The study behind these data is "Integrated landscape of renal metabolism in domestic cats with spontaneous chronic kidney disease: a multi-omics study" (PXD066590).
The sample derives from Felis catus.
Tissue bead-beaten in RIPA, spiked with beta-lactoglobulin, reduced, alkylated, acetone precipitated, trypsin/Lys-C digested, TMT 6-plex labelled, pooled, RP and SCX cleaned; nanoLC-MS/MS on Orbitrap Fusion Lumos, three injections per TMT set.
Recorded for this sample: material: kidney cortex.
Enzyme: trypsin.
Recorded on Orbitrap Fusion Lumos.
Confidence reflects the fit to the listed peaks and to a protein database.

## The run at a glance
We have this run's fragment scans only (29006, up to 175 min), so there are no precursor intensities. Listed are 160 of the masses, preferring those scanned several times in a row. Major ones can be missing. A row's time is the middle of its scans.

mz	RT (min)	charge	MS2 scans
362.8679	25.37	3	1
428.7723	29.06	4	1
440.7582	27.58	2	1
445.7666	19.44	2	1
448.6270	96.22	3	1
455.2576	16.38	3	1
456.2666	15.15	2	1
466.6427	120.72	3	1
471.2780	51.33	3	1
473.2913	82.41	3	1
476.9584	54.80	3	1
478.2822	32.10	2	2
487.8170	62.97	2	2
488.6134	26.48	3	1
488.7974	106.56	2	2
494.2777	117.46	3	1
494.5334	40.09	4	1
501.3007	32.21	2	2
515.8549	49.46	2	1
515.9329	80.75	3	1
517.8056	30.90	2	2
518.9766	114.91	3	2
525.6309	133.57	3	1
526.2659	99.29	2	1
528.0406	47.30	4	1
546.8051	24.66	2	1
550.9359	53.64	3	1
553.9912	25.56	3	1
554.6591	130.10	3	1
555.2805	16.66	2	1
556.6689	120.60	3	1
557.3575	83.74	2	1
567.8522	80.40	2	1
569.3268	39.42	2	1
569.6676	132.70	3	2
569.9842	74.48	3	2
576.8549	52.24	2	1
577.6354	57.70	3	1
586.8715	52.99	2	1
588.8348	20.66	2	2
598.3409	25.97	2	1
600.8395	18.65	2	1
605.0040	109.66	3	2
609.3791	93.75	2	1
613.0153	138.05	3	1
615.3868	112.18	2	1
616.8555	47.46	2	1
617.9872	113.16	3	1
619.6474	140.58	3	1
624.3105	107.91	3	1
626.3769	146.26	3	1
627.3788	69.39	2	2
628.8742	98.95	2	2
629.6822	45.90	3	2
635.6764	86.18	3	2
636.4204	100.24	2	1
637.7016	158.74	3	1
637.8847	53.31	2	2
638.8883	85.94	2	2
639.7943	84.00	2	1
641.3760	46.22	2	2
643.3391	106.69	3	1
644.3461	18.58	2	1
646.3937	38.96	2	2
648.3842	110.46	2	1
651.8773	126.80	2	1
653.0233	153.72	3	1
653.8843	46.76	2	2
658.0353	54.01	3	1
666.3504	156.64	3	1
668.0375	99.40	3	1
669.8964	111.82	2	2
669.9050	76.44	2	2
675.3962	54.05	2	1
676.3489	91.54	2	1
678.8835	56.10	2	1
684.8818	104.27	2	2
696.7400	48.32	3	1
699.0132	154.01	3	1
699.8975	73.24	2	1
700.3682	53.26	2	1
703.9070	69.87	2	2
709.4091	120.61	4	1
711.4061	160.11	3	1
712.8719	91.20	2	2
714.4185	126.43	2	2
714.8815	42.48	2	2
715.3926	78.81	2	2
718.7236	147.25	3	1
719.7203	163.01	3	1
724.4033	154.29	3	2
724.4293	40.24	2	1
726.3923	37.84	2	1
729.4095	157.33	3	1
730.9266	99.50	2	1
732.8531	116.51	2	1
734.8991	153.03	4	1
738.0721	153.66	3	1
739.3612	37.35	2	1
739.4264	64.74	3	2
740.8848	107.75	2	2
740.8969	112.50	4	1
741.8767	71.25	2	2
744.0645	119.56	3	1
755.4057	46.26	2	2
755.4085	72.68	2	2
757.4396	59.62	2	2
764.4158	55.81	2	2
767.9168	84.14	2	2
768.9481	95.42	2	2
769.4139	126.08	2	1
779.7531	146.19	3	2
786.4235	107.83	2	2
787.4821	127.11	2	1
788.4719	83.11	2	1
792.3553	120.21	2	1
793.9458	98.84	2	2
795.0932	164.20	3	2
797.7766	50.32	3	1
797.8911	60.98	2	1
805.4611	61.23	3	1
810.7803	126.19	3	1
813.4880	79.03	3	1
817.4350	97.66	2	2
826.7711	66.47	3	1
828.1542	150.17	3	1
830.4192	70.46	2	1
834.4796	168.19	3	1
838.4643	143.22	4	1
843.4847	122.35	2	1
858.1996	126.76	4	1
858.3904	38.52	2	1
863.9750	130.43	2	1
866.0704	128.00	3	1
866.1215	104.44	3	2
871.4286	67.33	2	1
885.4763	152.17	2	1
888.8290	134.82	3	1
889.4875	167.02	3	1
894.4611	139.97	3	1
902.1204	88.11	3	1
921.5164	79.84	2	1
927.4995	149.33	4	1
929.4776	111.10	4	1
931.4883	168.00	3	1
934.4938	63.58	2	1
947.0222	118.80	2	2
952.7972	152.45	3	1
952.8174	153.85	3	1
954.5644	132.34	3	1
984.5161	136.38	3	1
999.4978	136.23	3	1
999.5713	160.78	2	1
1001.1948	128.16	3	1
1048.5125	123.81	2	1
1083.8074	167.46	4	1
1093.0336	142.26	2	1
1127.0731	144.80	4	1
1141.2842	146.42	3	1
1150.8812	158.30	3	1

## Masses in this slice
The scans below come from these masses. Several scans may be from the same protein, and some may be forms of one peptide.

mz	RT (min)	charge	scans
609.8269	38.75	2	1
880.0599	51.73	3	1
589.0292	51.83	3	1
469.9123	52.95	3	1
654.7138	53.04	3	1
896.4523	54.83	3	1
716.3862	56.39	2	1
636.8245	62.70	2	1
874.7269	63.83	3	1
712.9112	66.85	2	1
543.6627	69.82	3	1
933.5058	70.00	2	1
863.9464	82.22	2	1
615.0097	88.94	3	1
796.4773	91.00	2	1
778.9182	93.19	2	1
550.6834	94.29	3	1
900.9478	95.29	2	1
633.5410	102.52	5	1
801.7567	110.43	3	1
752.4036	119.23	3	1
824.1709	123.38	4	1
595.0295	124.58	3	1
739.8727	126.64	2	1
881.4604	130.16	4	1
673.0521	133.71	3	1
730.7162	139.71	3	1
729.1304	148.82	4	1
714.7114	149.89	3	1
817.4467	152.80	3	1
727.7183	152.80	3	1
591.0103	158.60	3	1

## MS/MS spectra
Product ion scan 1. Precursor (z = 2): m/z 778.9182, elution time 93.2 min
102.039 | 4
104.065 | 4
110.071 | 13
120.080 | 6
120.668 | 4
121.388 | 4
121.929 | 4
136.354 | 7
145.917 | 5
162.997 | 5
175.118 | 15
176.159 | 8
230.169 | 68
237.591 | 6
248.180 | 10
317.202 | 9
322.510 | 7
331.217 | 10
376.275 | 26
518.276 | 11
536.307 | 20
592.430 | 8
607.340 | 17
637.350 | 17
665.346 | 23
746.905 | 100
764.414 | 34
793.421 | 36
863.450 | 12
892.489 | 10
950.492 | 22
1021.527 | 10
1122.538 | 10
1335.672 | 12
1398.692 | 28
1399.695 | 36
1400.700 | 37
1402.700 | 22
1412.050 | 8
Best hit: [TMT6plex]-SSGGFVWAC[Carbamidomethyl]K[TMT6plex]
Chance of being right: 0.99
From: Isocitrate dehydrogenase [NADP] (IDH2, A0ABI7YM89)
Fragment assignments: intact tag 230.17, y4 793.42, b6 764.41, y1 376.28, b5 665.35, b7 950.49, y2 536.31, y3 607.34, a5 637.35, b4 518.28, y5 892.49, b8 1021.53, b1 317.20, Imm-F 120.08

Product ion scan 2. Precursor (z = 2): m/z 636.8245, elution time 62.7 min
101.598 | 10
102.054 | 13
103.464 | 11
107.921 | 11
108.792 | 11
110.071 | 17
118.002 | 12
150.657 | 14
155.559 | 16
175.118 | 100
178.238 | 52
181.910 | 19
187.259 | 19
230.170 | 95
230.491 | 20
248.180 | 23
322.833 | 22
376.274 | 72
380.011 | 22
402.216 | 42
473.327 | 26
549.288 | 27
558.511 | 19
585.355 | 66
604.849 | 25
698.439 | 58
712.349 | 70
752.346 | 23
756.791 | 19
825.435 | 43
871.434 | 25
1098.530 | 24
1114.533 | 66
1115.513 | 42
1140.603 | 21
Best hit: [TMT6plex]-GDFYITGDR
Chance of being right: 0.98
From: medium-chain acyl-CoA ligase (ACSM3, A0ABI7Z5K8)
Fragment assignments: y1 175.12, intact tag 230.17, b4 712.35, b5 825.44, b2 402.22, b3 549.29, y7 871.43, b8 1098.53

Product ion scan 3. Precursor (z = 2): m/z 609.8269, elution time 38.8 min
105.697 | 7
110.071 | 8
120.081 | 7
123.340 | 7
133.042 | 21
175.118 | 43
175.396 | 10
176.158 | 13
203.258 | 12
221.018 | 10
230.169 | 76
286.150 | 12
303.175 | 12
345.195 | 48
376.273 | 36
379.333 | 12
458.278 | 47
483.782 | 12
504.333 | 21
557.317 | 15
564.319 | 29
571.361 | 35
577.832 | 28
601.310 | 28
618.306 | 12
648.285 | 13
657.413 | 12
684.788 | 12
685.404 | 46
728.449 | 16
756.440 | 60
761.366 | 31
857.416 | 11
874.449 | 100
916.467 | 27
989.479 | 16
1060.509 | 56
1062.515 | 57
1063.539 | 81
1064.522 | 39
Best hit: [TMT6plex]-DLLNAC[Carbamidomethyl]QR
Chance of being right: 0.99
From: PROP1-like PPR domain-containing protein (LRPPRC, A0ABI7XU63)
Fragment assignments: y7 874.45, intact tag 230.17, b5 756.44, b1 345.20, b2 458.28, b4 685.40, y1 175.12, b3 571.36, y6 761.37, parent-17(2+) 601.31, b6 916.47, Imm-C(cam) 133.04, a5 728.45, y5 648.29, y2-17 286.15, y2 303.18, a4 657.41, y7-17 857.42

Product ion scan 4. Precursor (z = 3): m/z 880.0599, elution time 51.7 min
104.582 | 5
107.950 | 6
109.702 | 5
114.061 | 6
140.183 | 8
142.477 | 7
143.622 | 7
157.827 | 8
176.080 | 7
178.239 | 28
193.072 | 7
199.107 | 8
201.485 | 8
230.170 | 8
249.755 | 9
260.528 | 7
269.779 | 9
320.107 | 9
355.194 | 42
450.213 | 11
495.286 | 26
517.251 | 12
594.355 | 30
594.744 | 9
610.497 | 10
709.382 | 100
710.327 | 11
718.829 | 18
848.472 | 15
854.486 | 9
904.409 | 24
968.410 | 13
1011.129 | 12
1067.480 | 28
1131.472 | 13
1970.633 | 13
Best hit: [TMT6plex]-QHVDPEGTGGNDAYC[Carbamidomethyl]NLMM[Oxidation]QR
Chance of being right: 0.80
Lower-ranked matches: [TMT6plex]-QHVDPEGTGGNDAYC[Carbamidomethyl]NLM[Oxidation]MQR, probability 0.10
Same sequence; the site is what is uncertain.
From: Ribonuclease 4 (RNASE4, A0ABI7XWQ2)
Fragment assignments for the first candidate: b4 709.38, b4(2+) 355.19, b3 594.36, y8-64 1067.48, b2 495.29, y7-64 904.41, b12(2+) 718.83, y7 968.41, y8 1131.47, y4-64 517.25, y3 450.21, intact tag 230.17

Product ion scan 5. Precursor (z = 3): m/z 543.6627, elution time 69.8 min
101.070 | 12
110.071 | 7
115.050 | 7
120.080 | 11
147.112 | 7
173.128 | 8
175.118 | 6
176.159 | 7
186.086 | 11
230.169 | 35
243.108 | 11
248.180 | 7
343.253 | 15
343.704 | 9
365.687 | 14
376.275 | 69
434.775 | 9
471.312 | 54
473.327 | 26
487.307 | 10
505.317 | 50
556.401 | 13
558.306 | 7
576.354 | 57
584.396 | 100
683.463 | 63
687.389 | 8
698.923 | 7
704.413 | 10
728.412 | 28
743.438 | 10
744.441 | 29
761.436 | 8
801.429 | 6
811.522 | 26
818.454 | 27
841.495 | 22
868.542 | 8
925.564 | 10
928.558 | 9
Best hit: [TMT6plex]-LQLVQGGQAEK[TMT6plex]
Chance of being right: 0.99
From: Phenylalanine--tRNA ligase alpha subunit (FARSA, A0ABI8ARW3)
Fragment assignments: b3 584.40, y1 376.28, b4 683.46, y3 576.35, b2 471.31, y2 505.32, intact tag 230.17, y6 818.45, b5 811.52, b1 343.25, a3 556.40, Imm-Q 101.07, internal QG 186.09, internal QGG 243.11, b7 925.56, y2-18 487.31, y4 704.41, y4-18(2+) 343.70, b6 868.54, y5 761.44, y4-17 687.39, internal GG 115.05, y6-17 801.43

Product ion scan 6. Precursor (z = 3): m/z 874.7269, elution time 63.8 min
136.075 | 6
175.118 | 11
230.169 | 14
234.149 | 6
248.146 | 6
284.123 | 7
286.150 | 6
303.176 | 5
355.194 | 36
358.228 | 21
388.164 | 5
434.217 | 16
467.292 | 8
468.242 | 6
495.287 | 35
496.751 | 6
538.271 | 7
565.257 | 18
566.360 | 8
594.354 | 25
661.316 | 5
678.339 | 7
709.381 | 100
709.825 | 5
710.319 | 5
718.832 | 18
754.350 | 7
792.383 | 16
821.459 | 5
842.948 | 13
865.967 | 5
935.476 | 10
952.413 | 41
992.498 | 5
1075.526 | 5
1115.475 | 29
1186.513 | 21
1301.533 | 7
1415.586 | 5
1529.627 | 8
Best hit: [TMT6plex]-QHVDPEGTGGNDAYC[Carbamidomethyl]NLMMQR
Chance of being right: 0.99
From: Ribonuclease 4 (RNASE4, A0ABI7XWQ2)
Fragment assignments: b4 709.38, y7 952.41, b4(2+) 355.19, b2 495.29, y8 1115.48, b3 594.35, b1 358.23, y9 1186.51, y4 565.26, b12(2+) 718.83, y6 792.38, y3 434.22, intact tag 230.17, y1 175.12, b6 935.48, a3 566.36, a2 467.29, y13 1529.63, b8-18(2+) 538.27, y5 678.34, internal PEG 284.12, y10 1301.53, b13(2+) 754.35, Imm-Y 136.08, b7(2+) 496.75, b6(2+) 468.24, b2(2+) 248.15, y2-17 286.15, b12-17(2+) 710.32, y2 303.18, b12-18(2+) 709.83, b11(2+) 661.32, internal C[Carbamidomethyl]NL 388.16, y11 1415.59, b8-18 1075.53, b7 992.50

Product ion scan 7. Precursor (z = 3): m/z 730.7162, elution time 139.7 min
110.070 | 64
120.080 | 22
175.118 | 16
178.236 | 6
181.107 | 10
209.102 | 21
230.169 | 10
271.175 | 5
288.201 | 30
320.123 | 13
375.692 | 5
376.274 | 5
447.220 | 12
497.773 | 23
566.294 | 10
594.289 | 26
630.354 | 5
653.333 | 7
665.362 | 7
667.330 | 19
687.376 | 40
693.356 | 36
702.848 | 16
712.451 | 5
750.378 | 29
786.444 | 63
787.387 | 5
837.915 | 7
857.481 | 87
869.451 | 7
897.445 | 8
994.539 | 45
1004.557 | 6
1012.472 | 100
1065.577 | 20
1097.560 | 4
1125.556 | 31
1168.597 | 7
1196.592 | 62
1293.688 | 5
Best hit: [TMT6plex]-GC[Carbamidomethyl]FVGFDLAHAVGNVELR
Chance of being right: 0.99
From: Kynureninase (KYNU, A0ABI7Z8M7)
Fragment assignments: b7 1012.47, y8 857.48, Imm-H 110.07, y7 786.44, b9 1196.59, y9 994.54, y6 687.38, b4 693.36, b8 1125.56, y2 288.20, b5 750.38, b3 594.29, y9(2+) 497.77, Imm-F 120.08, internal AH 209.10, y10 1065.58, b10(2+) 667.33, b11(2+) 702.85, y1 175.12, internal GFD 320.12, b2 447.22, intact tag 230.17, internal AH-28 181.11, a3 566.29, b6 897.45, a9 1168.60, b14(2+) 837.92, a6 869.45, a4 665.36, y2-17 271.18, y5 630.35, y12 1293.69, a8 1097.56

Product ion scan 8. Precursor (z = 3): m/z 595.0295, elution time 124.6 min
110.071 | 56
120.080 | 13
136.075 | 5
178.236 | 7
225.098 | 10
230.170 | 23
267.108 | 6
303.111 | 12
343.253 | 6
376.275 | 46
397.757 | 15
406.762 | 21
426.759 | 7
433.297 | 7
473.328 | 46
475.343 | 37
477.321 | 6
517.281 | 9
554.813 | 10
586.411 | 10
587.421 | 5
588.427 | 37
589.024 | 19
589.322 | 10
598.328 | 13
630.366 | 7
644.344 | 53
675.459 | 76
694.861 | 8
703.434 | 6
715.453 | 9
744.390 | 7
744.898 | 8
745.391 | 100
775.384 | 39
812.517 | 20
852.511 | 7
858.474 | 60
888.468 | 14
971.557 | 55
Best hit: [TMT6plex]-EASIDILHSIVK[TMT6plex]
Chance of being right: 0.99
From: PCI domain-containing protein (PSMD11, A0ABI7XZ17)
Fragment assignments: b5 745.39, y4 675.46, b6 858.47, Imm-H 110.07, b7 971.56, y1 376.28, y2 475.34, y3 588.43, intact tag 230.17, y5(2+) 406.76, y5 812.52, parent-18(3+) 589.02, y5-18(2+) 397.76, b9(2+) 598.33, b8(2+) 554.81, b9-18(2+) 589.32, internal HS 225.10, b3 517.28, b4 630.37

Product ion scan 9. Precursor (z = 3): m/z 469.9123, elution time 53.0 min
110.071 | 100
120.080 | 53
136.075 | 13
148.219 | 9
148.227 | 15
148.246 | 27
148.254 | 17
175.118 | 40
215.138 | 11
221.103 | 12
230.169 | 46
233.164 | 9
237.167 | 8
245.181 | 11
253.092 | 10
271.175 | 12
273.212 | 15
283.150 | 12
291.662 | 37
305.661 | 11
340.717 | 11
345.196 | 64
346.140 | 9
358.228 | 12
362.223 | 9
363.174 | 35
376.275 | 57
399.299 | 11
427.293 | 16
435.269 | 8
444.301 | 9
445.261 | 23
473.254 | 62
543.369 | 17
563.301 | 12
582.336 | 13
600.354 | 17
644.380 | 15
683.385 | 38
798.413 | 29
Best hit: [TMT6plex]-DQHDTFFLR
Chance of being right: 0.99
From: Phenylalanine--tRNA ligase alpha subunit (FARSA, A0ABI8ARW3)
Fragment assignments: Imm-H 110.07, b1 345.20, b2 473.25, Imm-F 120.08, intact tag 230.17, y1 175.12, y5 683.39, b4(2+) 363.17, y6 798.41, a2 445.26, y4 582.34, y2-17 271.18, b3(2+) 305.66, internal HD 253.09, y3 435.27

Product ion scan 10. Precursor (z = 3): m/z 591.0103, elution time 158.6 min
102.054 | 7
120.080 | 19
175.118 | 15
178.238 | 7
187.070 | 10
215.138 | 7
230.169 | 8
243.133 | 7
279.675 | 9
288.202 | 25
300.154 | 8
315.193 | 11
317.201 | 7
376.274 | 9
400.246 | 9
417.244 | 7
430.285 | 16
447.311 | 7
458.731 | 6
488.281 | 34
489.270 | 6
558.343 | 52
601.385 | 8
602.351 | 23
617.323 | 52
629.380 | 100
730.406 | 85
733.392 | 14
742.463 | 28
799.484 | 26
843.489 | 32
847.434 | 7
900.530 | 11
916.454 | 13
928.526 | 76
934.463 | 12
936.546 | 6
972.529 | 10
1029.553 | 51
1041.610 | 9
Best hit: [TMT6plex]-SLQALGEIIEAELR
Chance of being right: 0.99
From: Phenylalanine--tRNA ligase alpha subunit (FARSA, A0ABI8ARW3)
Fragment assignments: b4 629.38, y6 730.41, b7 928.53, b3 558.34, y5 617.32, y9 1029.55, y4 488.28, y7 843.49, b5 742.46, b6 799.48, y2 288.20, b2 430.29, y1 175.12, a7 900.53, internal GE 187.07, y8 972.53, b8 1041.61, intact tag 230.17, a4 601.39, internal LGE 300.15, internal EI 243.13, internal EI-28 215.14, Imm-E 102.05, b1 317.20, y3 417.24

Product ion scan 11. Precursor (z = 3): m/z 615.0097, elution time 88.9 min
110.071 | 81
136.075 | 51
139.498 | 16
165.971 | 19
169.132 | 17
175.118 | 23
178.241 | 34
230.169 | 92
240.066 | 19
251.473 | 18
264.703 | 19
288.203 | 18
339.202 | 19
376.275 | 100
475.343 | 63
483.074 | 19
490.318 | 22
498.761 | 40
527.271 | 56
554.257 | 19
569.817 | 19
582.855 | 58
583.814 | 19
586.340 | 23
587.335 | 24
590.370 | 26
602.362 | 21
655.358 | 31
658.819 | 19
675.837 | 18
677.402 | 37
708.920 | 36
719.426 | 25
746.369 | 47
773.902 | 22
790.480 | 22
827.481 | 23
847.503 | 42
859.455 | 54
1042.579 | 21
Best hit: [TMT6plex]-DLAGC[Carbamidomethyl]IHGLSN[Deamidated]VK[TMT6plex]
Chance of being right: 0.99
From: Isocitrate dehydrogenase [NADP] (IDH2, A0ABI7YM89)
Fragment assignments: y1 376.28, intact tag 230.17, Imm-H 110.07, y2 475.34, b8(2+) 527.27, b6 859.46, b5 746.37, y6 847.50, b7(2+) 498.76, y4 677.40, y3 590.37, b4 586.34, y5 790.48, y4(2+) 339.20, b9(2+) 583.81, b11-18(2+) 675.84

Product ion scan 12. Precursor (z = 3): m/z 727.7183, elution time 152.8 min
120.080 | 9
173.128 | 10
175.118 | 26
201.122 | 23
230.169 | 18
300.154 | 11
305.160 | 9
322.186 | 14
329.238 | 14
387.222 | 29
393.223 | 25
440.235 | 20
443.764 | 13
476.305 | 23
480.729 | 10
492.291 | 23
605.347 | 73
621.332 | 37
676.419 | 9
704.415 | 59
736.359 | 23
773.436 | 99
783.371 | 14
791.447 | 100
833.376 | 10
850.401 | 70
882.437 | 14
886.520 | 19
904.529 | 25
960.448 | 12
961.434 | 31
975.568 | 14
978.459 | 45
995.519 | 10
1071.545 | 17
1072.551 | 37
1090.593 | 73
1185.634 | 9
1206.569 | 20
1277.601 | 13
Best hit: [TMT6plex]-VFEVSLADLQNDEVAFR
Chance of being right: 0.99
From: Small ribosomal subunit protein eS1 (RPS3A, P61246)
Fragment assignments: b5 791.45, b5-18 773.44, b8 1090.59, b3 605.35, y7 850.40, b4 704.42, y8 978.46, y5 621.33, y8-17 961.43, y1 175.12, y3 393.22, b6 904.53, y4 492.29, y6 736.36, b2 476.31, internal SL 201.12, y10 1206.57, b6-18 886.52, intact tag 230.17, y2 322.19, b7 975.57, b1 329.24, y11 1277.60, y8-18 960.45, internal LAD 300.15, y7-17 833.38, y8-18(2+) 480.73, internal SL-28 173.13, a4 676.42, Imm-F 120.08, y2-17 305.16
Probably co-isolated: [TMT6plex]-LQQELDDLLVDLDHQR (3+), giving y3 440.24, y6 783.37, y7 882.44, y8 995.52, b7 1071.55

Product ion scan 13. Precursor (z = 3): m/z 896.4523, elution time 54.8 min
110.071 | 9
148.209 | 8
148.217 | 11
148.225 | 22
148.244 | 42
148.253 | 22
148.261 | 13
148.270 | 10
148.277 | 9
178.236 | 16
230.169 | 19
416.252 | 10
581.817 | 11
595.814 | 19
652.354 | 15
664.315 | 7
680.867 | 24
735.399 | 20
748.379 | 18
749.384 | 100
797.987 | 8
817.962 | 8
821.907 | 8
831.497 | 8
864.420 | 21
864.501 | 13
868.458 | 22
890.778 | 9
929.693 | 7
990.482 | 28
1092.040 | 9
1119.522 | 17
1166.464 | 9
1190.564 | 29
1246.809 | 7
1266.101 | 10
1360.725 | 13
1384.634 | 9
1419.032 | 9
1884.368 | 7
Best hit: [TMT6plex]-K[TMT6plex]EDAC[Carbamidomethyl]QLGHAEGPC[Carbamidomethyl]LGMVTR
Chance of being right: 0.90
From: Protein AMBP (AMBP, E1CJT2)
Fragment assignments: y11 1190.56, y9 990.48, b8(2+) 680.87, intact tag 230.17, b6(2+) 595.81, y10 1119.52, b7(2+) 652.35, b8 1360.73, b3(2+) 416.25, y13 1384.63, Imm-H 110.07, parent-17(3+) 890.78, b3 831.50, y12(2+) 664.32

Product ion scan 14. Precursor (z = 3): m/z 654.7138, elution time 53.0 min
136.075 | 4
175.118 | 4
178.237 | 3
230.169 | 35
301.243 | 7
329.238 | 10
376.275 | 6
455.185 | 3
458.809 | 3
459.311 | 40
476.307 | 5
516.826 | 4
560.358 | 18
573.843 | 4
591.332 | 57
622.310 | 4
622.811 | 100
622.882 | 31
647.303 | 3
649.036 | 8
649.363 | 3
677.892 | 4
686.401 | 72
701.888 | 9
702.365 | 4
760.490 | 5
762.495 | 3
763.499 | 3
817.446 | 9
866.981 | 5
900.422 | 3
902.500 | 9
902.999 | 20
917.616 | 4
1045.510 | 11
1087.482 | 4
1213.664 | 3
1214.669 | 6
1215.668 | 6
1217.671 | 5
Best hit: [TMT6plex]-VFDPQNDK[TMT6plex]PSK[TMT6plex]
Chance of being right: 0.99
From: Actin-related protein 2/3 complex subunit 3 (ARPC3, A0ABI8ADX7)
Fragment assignments: y8(2+) 686.40, b3 591.33, y4(2+) 459.31, intact tag 230.17, y3 560.36, b7 1045.51, b1 329.24, b8(2+) 701.89, y10(2+) 817.45, parent-17(3+) 649.04, a1 301.24, y1 376.28, b2 476.31, y4 917.62, y6(2+) 573.84, y8-17(2+) 677.89, y5(2+) 516.83, internal DPQN 455.19

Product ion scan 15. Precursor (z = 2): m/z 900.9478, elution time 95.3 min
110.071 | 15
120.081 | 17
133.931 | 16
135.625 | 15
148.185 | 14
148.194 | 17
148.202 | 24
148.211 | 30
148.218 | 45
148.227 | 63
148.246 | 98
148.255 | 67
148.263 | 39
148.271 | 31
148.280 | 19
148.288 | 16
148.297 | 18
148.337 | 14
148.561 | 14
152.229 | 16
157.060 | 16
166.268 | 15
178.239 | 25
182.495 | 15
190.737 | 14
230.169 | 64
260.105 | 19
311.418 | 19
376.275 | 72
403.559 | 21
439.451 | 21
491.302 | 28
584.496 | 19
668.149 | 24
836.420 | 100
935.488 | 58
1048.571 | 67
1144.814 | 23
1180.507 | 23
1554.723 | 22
Best hit: unidentified

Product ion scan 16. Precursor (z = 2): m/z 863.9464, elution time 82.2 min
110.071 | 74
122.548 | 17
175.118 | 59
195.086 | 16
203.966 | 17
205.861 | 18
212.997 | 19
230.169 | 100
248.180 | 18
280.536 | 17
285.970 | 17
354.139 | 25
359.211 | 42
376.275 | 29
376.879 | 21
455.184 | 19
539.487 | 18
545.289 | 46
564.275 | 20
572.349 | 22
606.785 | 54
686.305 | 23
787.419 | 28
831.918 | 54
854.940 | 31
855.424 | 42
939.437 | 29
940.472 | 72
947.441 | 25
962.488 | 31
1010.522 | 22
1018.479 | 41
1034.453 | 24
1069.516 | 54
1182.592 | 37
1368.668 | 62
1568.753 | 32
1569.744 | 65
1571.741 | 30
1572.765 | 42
Best hit: [TMT6plex]-EWIEC[Carbamidomethyl]AHGIGGIR
Chance of being right: 0.99
From: NADH dehydrogenase [ubiquinone] iron-sulfur protein 5 (NDUFS5, A0ABI8AEE7)
Fragment assignments: intact tag 230.17, Imm-H 110.07, y9 940.47, y12 1368.67, y1 175.12, b8(2+) 606.79, y10 1069.52, b2 545.29, b1 359.21, parent-17(2+) 855.42, b6 1018.48, y11 1182.59, parent-18(2+) 854.94, b4 787.42, b5 947.44, y6 572.35, internal HG 195.09

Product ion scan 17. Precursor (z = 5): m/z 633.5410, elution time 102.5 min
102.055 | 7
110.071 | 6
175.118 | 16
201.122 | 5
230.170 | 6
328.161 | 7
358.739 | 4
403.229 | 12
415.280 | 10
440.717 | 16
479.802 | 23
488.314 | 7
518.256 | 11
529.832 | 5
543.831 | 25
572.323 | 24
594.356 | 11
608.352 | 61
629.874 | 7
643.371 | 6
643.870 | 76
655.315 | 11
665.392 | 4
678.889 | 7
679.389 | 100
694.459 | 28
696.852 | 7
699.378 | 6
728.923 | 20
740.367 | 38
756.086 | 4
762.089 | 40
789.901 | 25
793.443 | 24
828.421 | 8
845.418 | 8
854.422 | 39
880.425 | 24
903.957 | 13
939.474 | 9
Best hit: [TMT6plex]-K[TMT6plex]EIEQEAAVEVSQLRDPQHDLDR
Chance of being right: 0.99
From: Cytochrome b-c1 complex subunit Rieske, mitochondrial (UQCRFS1, A0ABI7W692)
Fragment assignments: b8(2+) 679.39, b7(2+) 643.87, b6(2+) 608.35, b16(3+) 762.09, y14(2+) 854.42, y12(2+) 740.37, b5(2+) 543.83, y13(2+) 789.90, b10(2+) 793.44, y7 880.43, b4(2+) 479.80, b9(2+) 728.92, y7(2+) 440.72, y1 175.12, y15(2+) 903.96, y3 403.23, y5 655.32, y4 518.26, b3(2+) 415.28, y16(2+) 939.47, y14-18(2+) 845.42, y11(2+) 696.85, Imm-E 102.06, y5(2+) 328.16, Imm-H 110.07, intact tag 230.17, b2(2+) 358.74

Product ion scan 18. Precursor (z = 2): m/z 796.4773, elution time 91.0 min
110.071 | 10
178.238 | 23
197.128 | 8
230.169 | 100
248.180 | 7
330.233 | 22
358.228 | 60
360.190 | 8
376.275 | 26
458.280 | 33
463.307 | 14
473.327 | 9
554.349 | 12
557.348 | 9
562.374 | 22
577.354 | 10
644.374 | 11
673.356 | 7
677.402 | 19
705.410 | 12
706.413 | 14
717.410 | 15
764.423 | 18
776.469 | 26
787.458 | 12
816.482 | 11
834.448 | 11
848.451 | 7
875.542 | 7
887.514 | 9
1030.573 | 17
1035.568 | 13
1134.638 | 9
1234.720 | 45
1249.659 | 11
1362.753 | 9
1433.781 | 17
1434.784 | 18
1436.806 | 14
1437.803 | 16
Best hit: [TMT6plex]-QPVYVVDVSK[TMT6plex]
Chance of being right: 0.99
From: NADH dehydrogenase [ubiquinone] 1 alpha subcomplex subunit 9, mitochondrial (NDUFA9, A0ABI7ZGA4)
Fragment assignments: intact tag 230.17, b1 358.23, y9 1234.72, y1 376.28, y5 776.47, y3 562.37, a1 330.23, y4 677.40, b7 1030.57, b4 717.41, y2 463.31, b3 554.35, b5 816.48, internal PVY 360.19, internal PV 197.13, y6 875.54, internal PVYVVD 673.36

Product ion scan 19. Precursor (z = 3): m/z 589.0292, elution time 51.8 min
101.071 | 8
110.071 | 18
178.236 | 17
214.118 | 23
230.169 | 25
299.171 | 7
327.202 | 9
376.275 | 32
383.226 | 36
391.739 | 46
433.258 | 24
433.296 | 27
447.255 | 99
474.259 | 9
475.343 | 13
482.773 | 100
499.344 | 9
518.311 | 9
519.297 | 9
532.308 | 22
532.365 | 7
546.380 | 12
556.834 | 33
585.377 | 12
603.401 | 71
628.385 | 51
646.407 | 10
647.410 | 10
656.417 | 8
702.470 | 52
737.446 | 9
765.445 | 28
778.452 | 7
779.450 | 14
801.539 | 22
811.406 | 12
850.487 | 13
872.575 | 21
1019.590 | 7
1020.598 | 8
Best hit: [TMT6plex]-LGVEHQAVVGAVK[TMT6plex]
Chance of being right: 0.99
From: Phenylalanine--tRNA ligase alpha subunit (FARSA, A0ABI8ARW3)
Fragment assignments: b7(2+) 482.77, b6(2+) 447.26, y4 603.40, y5 702.47, b4 628.39, b5(2+) 383.23, y1 376.28, b5 765.45, intact tag 230.17, b8(2+) 532.31, y6 801.54, y7 872.58, Imm-H 110.07, y2 475.34, y3 546.38, b7-17(2+) 474.26, internal AVVG 327.20, b3 499.34, a5 737.45, Imm-Q 101.07, internal QAV 299.17

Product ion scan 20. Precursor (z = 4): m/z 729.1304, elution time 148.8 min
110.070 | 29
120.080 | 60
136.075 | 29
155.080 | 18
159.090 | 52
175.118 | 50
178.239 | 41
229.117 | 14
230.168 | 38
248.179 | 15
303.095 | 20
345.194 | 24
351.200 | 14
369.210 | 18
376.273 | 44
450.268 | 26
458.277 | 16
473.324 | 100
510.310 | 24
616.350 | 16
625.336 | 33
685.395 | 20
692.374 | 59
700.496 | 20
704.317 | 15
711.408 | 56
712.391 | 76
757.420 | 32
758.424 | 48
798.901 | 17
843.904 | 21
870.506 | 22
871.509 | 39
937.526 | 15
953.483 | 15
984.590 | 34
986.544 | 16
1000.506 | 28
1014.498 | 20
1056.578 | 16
Best hit: [TMT6plex]-AC[Carbamidomethyl]QDTSVIIHTAC[Carbamidomethyl]IIDFLDVVHR via the M+1 peak
Chance of being right: 0.85
From: 3 beta-hydroxysteroid dehydrogenase/Delta 5-->4-isomerase (HSD3B1, G8GE25)
Fragment assignments: Imm-F 120.08, y1 175.12, intact tag 230.17, y5 625.34, Imm-H 110.07, y8 1000.51, y4 510.31, b13(2+) 843.90, b16(2+) 1014.50, b4 704.32

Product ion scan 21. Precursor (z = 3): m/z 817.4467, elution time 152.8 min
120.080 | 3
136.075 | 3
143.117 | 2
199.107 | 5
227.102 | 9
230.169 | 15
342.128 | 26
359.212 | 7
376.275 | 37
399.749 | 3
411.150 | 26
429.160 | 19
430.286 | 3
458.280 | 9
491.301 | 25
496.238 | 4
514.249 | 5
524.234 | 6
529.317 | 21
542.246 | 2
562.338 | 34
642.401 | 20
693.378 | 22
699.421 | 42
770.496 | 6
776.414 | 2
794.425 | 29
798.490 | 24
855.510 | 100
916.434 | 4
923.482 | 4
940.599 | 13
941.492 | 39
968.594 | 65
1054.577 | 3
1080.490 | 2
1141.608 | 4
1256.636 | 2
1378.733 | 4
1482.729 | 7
Best hit: [TMT6plex]-EVALGVGIPEDSIFTMADK[TMT6plex]
Chance of being right: 0.99
From: Protein AMBP (AMBP, E1CJT2)
Fragment assignments: b7 855.51, b8 968.59, b5 699.42, y6 941.49, y1 376.28, y3 562.34, y5 794.43, internal PED 342.13, y2 491.30, b6 798.49, y4 693.38, b3 529.32, b4 642.40, internal PEDS 429.16, intact tag 230.17, a8 940.60, b2 458.28, internal PE 227.10, b1 359.21, y11 1482.73, a6 770.50, internal PE-28 199.11, y8 1141.61, y6-18 923.48, b12-18 1378.73, Imm-F 120.08, y7 1054.58, a2 430.29, y9 1256.64, internal PEDSI 542.25, y5-18 776.41

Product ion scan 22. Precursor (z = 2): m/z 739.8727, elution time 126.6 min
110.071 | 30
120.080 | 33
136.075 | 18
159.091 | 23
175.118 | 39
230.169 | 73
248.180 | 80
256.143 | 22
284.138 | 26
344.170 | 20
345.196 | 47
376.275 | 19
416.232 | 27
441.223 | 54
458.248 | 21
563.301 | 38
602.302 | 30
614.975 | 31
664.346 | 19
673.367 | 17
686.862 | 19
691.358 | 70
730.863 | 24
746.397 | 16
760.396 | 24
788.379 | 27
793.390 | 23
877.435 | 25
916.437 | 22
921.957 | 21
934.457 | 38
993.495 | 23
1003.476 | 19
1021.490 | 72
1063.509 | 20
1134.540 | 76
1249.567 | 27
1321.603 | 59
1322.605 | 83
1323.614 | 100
Best hit: [TMT6plex]-DAFQWGSPWR
Chance of being right: 0.99
From: Aldehyde dehydrogenase domain-containing protein (ALDH2, A0ABI8ADG5)
Fragment assignments: y9 1134.54, intact tag 230.17, b7 1021.49, b4 691.36, y3-17 441.22, b1 345.20, y1 175.12, b3 563.30, b6 934.46, Imm-F 120.08, y5 602.30, y6 788.38, b2 416.23, internal PW 284.14, b5 877.44, parent-18(2+) 730.86, a7 993.50, Imm-W 159.09, y7 916.44, internal PW-28 256.14, y3 458.25, y2-17 344.17, y8 1063.51, b7-18 1003.48

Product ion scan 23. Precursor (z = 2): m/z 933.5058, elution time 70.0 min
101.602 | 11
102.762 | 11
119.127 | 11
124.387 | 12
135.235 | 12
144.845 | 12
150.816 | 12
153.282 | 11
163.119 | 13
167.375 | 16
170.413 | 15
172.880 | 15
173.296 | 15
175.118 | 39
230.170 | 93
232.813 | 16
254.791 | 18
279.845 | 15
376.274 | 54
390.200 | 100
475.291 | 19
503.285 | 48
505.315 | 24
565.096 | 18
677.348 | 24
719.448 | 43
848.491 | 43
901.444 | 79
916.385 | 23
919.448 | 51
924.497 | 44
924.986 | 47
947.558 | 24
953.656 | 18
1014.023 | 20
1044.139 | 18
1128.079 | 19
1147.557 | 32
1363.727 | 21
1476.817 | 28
Best hit: [TMT6plex]-C[Carbamidomethyl]ISSNQVETLEK[TMT6plex]
Chance of being right: 0.99
From: PROP1-like PPR domain-containing protein (LRPPRC, A0ABI7XU63)
Fragment assignments: b1 390.20, intact tag 230.17, b6-18 901.44, y1 376.27, b6 919.45, b2 503.29, parent-17(2+) 924.99, parent-18(2+) 924.50, y5 848.49, y4 719.45, b8 1147.56, y11 1476.82, y2 505.32, b4 677.35, y6 947.56, y10 1363.73, a2 475.29

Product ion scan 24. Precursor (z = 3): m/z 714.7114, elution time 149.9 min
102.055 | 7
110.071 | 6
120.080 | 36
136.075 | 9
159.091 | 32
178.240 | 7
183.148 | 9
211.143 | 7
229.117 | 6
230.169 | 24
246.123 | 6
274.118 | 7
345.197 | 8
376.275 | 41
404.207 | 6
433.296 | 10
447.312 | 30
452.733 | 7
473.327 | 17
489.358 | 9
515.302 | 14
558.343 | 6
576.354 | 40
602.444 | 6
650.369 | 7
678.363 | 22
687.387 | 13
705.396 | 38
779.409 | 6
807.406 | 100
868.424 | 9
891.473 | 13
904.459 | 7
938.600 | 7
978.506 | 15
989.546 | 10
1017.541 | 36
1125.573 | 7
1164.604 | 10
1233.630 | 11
Best hit: [TMT6plex]-DLGYEPLFSWEEAK[TMT6plex]
Chance of being right: 0.99
From: 3 beta-hydroxysteroid dehydrogenase/Delta 5-->4-isomerase (HSD3B1, G8GE25)
Fragment assignments: b5 807.41, y1 376.28, y3 576.35, y4 705.40, b7 1017.54, Imm-F 120.08, Imm-W 159.09, y2 447.31, intact tag 230.17, b4 678.36, y6 978.51, b3 515.30, y5 891.47, y4-18 687.39, b9-18 1233.63, a7 989.55, b8 1164.60, internal PL-28 183.15, Imm-Y 136.08, b1 345.20, a4 650.37, b6 904.46, internal PL 211.14, y7 1125.57, Imm-E 102.06, internal SW 274.12, y3-18 558.34, a5 779.41, internal SW-28 246.12

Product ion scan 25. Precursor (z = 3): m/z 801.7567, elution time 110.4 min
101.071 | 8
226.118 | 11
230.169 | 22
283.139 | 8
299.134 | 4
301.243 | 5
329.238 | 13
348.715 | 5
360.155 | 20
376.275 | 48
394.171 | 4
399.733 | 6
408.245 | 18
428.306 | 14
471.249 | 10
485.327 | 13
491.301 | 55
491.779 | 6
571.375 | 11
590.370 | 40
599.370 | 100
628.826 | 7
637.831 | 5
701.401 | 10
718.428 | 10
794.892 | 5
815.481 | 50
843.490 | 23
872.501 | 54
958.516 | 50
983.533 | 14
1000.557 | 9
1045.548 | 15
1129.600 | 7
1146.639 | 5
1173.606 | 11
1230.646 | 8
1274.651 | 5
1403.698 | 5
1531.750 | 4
Best hit: [TMT6plex]-VVGNPFDSQTEQGPQVDK[TMT6plex]
Chance of being right: 0.99
From: Aldehyde dehydrogenase domain-containing protein (ALDH2, A0ABI8ADG5)
Fragment assignments: b4 599.37, y2 491.30, y6 872.50, b7 958.52, y5 815.48, y1 376.28, y3 590.37, b6 843.49, intact tag 230.17, internal PFD 360.16, y5(2+) 408.25, b8 1045.55, y7-17 983.53, b2 428.31, b1 329.24, b3 485.33, a4 571.38, internal PQ 226.12, b9 1173.61, y4-17 701.40, y4 718.43, y7 1000.56, Imm-Q 101.07, y9 1230.65, internal QGP 283.14, y8 1129.60, y5-17(2+) 399.73, y7-18(2+) 491.78, b11 1403.70, b10 1274.65, a1 301.24, b12 1531.75

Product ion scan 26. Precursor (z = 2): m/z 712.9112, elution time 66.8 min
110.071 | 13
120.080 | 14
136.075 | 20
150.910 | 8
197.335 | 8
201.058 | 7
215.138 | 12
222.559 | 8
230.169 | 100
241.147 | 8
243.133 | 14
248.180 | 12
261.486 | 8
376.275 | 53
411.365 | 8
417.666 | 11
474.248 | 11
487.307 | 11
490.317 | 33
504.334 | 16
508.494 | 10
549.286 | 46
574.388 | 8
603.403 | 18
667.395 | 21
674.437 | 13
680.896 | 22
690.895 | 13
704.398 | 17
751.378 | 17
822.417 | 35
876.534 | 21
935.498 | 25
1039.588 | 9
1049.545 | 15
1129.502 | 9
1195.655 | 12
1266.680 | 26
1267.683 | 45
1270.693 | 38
Best hit: [TMT6plex]-GFDTTAINK[TMT6plex]
Chance of being right: 0.99
From: Rho guanine nucleotide exchange factor 7 (ARHGEF7, A0ABI7WKF2)
Fragment assignments: intact tag 230.17, y1 376.28, b3 549.29, b6 822.42, y2 490.32, b7 935.50, y6 876.53, y3 603.40, parent-17(2+) 704.40, b5 751.38, b8 1049.55, Imm-F 120.08, y4 674.44

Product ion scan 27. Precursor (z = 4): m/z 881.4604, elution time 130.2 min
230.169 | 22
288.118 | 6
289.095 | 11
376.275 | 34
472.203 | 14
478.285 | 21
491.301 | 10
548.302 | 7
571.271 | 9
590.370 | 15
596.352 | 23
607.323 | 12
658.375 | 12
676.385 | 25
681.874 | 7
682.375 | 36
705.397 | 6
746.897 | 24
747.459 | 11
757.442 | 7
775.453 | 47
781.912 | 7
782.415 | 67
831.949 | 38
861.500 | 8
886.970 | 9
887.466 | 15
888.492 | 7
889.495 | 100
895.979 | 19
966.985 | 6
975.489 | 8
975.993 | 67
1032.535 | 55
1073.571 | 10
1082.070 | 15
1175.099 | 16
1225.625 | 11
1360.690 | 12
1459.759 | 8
Best hit: [TMT6plex]-TFPTVNPSTGEVIC[Carbamidomethyl]QVAEGDK[TMT6plex]EDVDK[TMT6plex]
Chance of being right: 0.99
From: Aldehyde dehydrogenase domain-containing protein (ALDH2, A0ABI8ADG5)
Fragment assignments: b6 889.50, y10(2+) 782.42, y13(2+) 975.99, y14(2+) 1032.54, b5 775.45, y11(2+) 831.95, y8(2+) 682.38, y1 376.28, b4 676.39, y9(2+) 746.90, y6(2+) 596.35, intact tag 230.17, b2 478.29, y12(2+) 895.98, y17(2+) 1175.10, y3 590.37, y15(2+) 1082.07, y12-17(2+) 887.47, internal PSTGE 472.20, b4-18 658.38, b11 1360.69, y18(2+) 1225.63, a5 747.46, internal C[Carbamidomethyl]Q 289.10, b8 1073.57, y2 491.30, internal PSTGEV 571.27, y12-18(2+) 886.97, a6 861.50, b12 1459.76, b5-18 757.44, y4 705.40, y13-18(2+) 966.99, internal TGE 288.12

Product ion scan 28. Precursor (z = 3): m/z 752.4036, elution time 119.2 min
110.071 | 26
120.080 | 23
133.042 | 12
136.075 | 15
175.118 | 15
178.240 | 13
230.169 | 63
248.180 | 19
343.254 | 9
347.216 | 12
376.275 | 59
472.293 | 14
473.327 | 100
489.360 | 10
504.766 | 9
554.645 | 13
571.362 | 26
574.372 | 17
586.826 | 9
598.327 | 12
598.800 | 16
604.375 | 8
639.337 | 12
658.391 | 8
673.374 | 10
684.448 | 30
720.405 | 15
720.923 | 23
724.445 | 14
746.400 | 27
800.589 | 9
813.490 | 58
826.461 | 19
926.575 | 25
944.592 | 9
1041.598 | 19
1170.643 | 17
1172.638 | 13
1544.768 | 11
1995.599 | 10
Best hit: [TMT6plex]-LEVLELN[Deamidated]EC[Carbamidomethyl]VDHTPK[TMT6plex]
Chance of being right: 0.99
From: Glutathione-dependent dehydroascorbate reductase (GSTO1, A0ABI7VZB1)
Fragment assignments: y2 473.33, intact tag 230.17, y1 376.28, b5 813.49, b4 684.45, parent-18(3+) 746.40, Imm-H 110.07, b3 571.36, b6 926.58, y5 826.46, b7 1041.60, y3 574.37, b8 1170.64, y8-18(2+) 598.80, b2 472.29, Imm-C(cam) 133.04, y4-18(2+) 347.22, b11 1544.77, b1 343.25

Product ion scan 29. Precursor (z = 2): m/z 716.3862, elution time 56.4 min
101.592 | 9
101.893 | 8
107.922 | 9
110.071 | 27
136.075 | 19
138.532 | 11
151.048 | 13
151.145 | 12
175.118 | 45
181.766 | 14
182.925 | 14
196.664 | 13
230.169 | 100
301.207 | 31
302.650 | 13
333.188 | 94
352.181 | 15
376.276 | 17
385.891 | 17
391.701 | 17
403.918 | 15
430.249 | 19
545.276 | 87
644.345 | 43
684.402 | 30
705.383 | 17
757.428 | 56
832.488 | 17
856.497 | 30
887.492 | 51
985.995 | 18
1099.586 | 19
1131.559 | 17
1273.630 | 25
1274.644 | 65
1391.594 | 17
Best hit: [TMT6plex]-AEDVLVGADSAR
Chance of being right: 0.99
From: Synaptogyrin (SYNGR2, A0ABI8A8G6)
Fragment assignments: intact tag 230.17, y3 333.19, b3 545.28, b5 757.43, y9 887.49, y1 175.12, b4 644.35, b1 301.21, b6 856.50, b2 430.25, b9 1099.59, y11 1131.56

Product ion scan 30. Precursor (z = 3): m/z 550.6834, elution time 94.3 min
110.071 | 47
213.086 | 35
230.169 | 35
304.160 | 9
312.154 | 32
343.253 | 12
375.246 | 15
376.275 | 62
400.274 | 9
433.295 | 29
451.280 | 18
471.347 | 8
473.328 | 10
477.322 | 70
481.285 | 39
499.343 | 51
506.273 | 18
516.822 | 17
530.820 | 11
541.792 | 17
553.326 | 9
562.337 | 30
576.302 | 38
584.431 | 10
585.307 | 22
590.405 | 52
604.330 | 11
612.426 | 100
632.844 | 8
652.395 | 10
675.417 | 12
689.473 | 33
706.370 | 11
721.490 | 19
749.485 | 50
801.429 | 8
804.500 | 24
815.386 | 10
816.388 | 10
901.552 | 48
Best hit: [TMT6plex]-LGVLHPDVITK[TMT6plex]
Chance of being right: 0.99
From: Phenylalanine--tRNA ligase beta subunit (FARSB, A0ABI7ZBD6)
Fragment assignments: b4 612.43, y2 477.32, y1 376.28, y3 590.41, b3 499.34, b5 749.49, y6 901.55, Imm-H 110.07, b7(2+) 481.29, internal PD 213.09, intact tag 230.17, y4 689.47, internal PDV 312.15, y5 804.50, a5 721.49, y6(2+) 451.28, b5(2+) 375.25, b1 343.25, b8(2+) 530.82, a4 584.43, b2 400.27, a3 471.35

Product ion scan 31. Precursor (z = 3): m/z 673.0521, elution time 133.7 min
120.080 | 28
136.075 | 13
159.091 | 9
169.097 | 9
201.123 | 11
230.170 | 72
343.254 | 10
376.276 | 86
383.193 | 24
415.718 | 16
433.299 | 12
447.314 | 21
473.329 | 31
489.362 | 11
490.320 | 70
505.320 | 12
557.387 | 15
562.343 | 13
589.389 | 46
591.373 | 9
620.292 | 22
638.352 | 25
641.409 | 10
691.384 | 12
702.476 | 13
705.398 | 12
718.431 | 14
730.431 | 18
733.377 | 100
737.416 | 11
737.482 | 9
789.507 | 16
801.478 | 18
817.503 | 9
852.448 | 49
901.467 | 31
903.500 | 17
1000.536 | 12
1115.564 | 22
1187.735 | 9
Best hit: [TMT6plex]-M[Oxidation]QDLPAVDLSLVNK[TMT6plex]
Chance of being right: 0.99
From: Kynureninase (KYNU, A0ABI7Z8M7)
Fragment assignments: b4 733.38, y1 376.28, intact tag 230.17, y2 490.32, y3 589.39, b6 901.47, internal PAVD 383.19, b8 1115.56, b3 620.29, y5 789.51, y4 702.48, b7 1000.54, internal LS 201.12, internal PA 169.10
Probably co-isolated: [TMT6plex]-TLLPM[Oxidation]PGVM[Oxidation]VGDIGK[TMT6plex] (3+), giving y2 433.30, b3 557.39, y5 718.43, b5 801.48, y6 817.50

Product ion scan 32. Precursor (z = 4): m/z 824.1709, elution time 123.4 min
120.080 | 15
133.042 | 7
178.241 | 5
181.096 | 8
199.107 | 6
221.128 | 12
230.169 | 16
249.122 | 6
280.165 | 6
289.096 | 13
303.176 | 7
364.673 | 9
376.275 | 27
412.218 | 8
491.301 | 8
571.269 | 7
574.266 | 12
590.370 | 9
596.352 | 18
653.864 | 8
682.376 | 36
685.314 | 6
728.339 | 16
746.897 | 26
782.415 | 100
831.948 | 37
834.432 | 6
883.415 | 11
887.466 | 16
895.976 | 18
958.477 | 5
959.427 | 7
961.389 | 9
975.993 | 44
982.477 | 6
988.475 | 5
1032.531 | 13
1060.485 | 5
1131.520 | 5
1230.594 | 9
Relative to scan 27, this peptide measures about 229.16 Da lighter. Recurring here: scan 27's y6(2+), y8(2+), y9(2+), y10(2+), y11(2+), y12(2+), y13(2+) and y14(2+). Moved by the same mass: scan 27's b2 to 249.12, b11 to 1131.52, b12 to 1230.59.
Best hit: TFPTVNPSTGEVIC[Carbamidomethyl]QVAEGDK[TMT6plex]EDVDK[TMT6plex]
Chance of being right: 0.99
From: Aldehyde dehydrogenase domain-containing protein (ALDH2, A0ABI8ADG5)
Fragment assignments: y10(2+) 782.42, y13(2+) 975.99, y11(2+) 831.95, y8(2+) 682.38, y1 376.28, y9(2+) 746.90, y6(2+) 596.35, y12(2+) 895.98, intact tag 230.17, y12-17(2+) 887.47, Imm-F 120.08, internal C[Carbamidomethyl]Q 289.10, y14(2+) 1032.53, a2 221.13, y3 590.37, b12 1230.59, internal PTVN 412.22, y2 491.30, internal PT-18 181.10, y7(2+) 653.86, internal PSTGEV 571.27, Imm-C(cam) 133.04, y5 834.43, internal PT 199.11, b2 249.12, b11 1131.52

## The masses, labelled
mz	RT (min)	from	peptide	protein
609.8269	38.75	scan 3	[TMT6plex]-DLLNAC[Carbamidomethyl]QR	LRPPRC
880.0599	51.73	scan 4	[TMT6plex]-QHVDPEGTGGNDAYC[Carbamidomethyl]NLMM[Oxidation]QR (site uncertain)	RNASE4
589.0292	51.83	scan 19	[TMT6plex]-LGVEHQAVVGAVK[TMT6plex]	FARSA
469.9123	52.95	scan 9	[TMT6plex]-DQHDTFFLR	FARSA
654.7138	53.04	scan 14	[TMT6plex]-VFDPQNDK[TMT6plex]PSK[TMT6plex]	ARPC3
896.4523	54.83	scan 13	[TMT6plex]-K[TMT6plex]EDAC[Carbamidomethyl]QLGHAEGPC[Carbamidomethyl]LGMVTR	AMBP
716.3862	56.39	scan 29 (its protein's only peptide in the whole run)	[TMT6plex]-AEDVLVGADSAR	SYNGR2 (rests on one peptide)
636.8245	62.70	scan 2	[TMT6plex]-GDFYITGDR	ACSM3
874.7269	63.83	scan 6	[TMT6plex]-QHVDPEGTGGNDAYC[Carbamidomethyl]NLMMQR	RNASE4
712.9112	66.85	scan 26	[TMT6plex]-GFDTTAINK[TMT6plex]	ARHGEF7
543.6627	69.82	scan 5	[TMT6plex]-LQLVQGGQAEK[TMT6plex]	FARSA
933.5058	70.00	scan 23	[TMT6plex]-C[Carbamidomethyl]ISSNQVETLEK[TMT6plex]	LRPPRC
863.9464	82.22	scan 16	[TMT6plex]-EWIEC[Carbamidomethyl]AHGIGGIR	NDUFS5
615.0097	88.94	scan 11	[TMT6plex]-DLAGC[Carbamidomethyl]IHGLSN[Deamidated]VK[TMT6plex]	IDH2
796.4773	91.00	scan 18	[TMT6plex]-QPVYVVDVSK[TMT6plex]	NDUFA9
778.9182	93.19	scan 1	[TMT6plex]-SSGGFVWAC[Carbamidomethyl]K[TMT6plex]	IDH2
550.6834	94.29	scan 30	[TMT6plex]-LGVLHPDVITK[TMT6plex]	FARSB
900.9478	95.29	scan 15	unassigned	-
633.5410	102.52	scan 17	[TMT6plex]-K[TMT6plex]EIEQEAAVEVSQLRDPQHDLDR	UQCRFS1
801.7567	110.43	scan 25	[TMT6plex]-VVGNPFDSQTEQGPQVDK[TMT6plex]	ALDH2
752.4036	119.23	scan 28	[TMT6plex]-LEVLELN[Deamidated]EC[Carbamidomethyl]VDHTPK[TMT6plex]	GSTO1
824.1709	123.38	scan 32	TFPTVNPSTGEVIC[Carbamidomethyl]QVAEGDK[TMT6plex]EDVDK[TMT6plex]	ALDH2
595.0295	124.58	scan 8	[TMT6plex]-EASIDILHSIVK[TMT6plex]	PSMD11
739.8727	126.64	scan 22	[TMT6plex]-DAFQWGSPWR	ALDH2
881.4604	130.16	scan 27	[TMT6plex]-TFPTVNPSTGEVIC[Carbamidomethyl]QVAEGDK[TMT6plex]EDVDK[TMT6plex]	ALDH2
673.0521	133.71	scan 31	[TMT6plex]-M[Oxidation]QDLPAVDLSLVNK[TMT6plex]	KYNU
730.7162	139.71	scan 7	[TMT6plex]-GC[Carbamidomethyl]FVGFDLAHAVGNVELR	KYNU
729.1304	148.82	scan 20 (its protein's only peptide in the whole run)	[TMT6plex]-AC[Carbamidomethyl]QDTSVIIHTAC[Carbamidomethyl]IIDFLDVVHR via the M+1 peak	HSD3B1 (rests on one peptide)
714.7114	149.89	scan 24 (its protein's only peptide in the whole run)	[TMT6plex]-DLGYEPLFSWEEAK[TMT6plex]	HSD3B1 (rests on one peptide)
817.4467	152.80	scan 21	[TMT6plex]-EVALGVGIPEDSIFTMADK[TMT6plex]	AMBP
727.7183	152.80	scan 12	[TMT6plex]-VFEVSLADLQNDEVAFR	RPS3A
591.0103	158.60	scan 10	[TMT6plex]-SLQALGEIIEAELR	FARSA

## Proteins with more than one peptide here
- Scans 1 and 11: 2 peptides of Isocitrate dehydrogenase [NADP] (IDH2, A0ABI7YM89). These scans cover residues 300-309 and 414-426 of its 452 residues.
- Scans 3 and 23: 2 peptides of PROP1-like PPR domain-containing protein (LRPPRC, A0ABI7XU63). These scans cover residues 940-951 and 1048-1055 of its 1404 residues.
- Scans 5, 9, 10 and 19: 4 peptides of Phenylalanine--tRNA ligase alpha subunit (FARSA, A0ABI8ARW3). These scans cover residues 30-56, 140-150 and 272-280 of its 559 residues.
- Scans 7 and 31: 2 peptides of Kynureninase (KYNU, A0ABI7Z8M7). These scans cover residues 51-64 and 220-237 of its 473 residues.
- Scans 13 and 21: 2 peptides of Protein AMBP (AMBP, E1CJT2). These scans cover residues 167-185 and 227-246 of its 352 residues.
- Scans 20 and 24: 2 peptides of 3 beta-hydroxysteroid dehydrogenase/Delta 5-->4-isomerase (HSD3B1, G8GE25). These scans cover residues 72-94 and 337-350 of its 373 residues.
- Scans 22, 25, 27 and 32: 3 peptides of Aldehyde dehydrogenase domain-containing protein (ALDH2, A0ABI8ADG5). These scans cover residues 53-78, 85-94 and 347-364 of its 596 residues.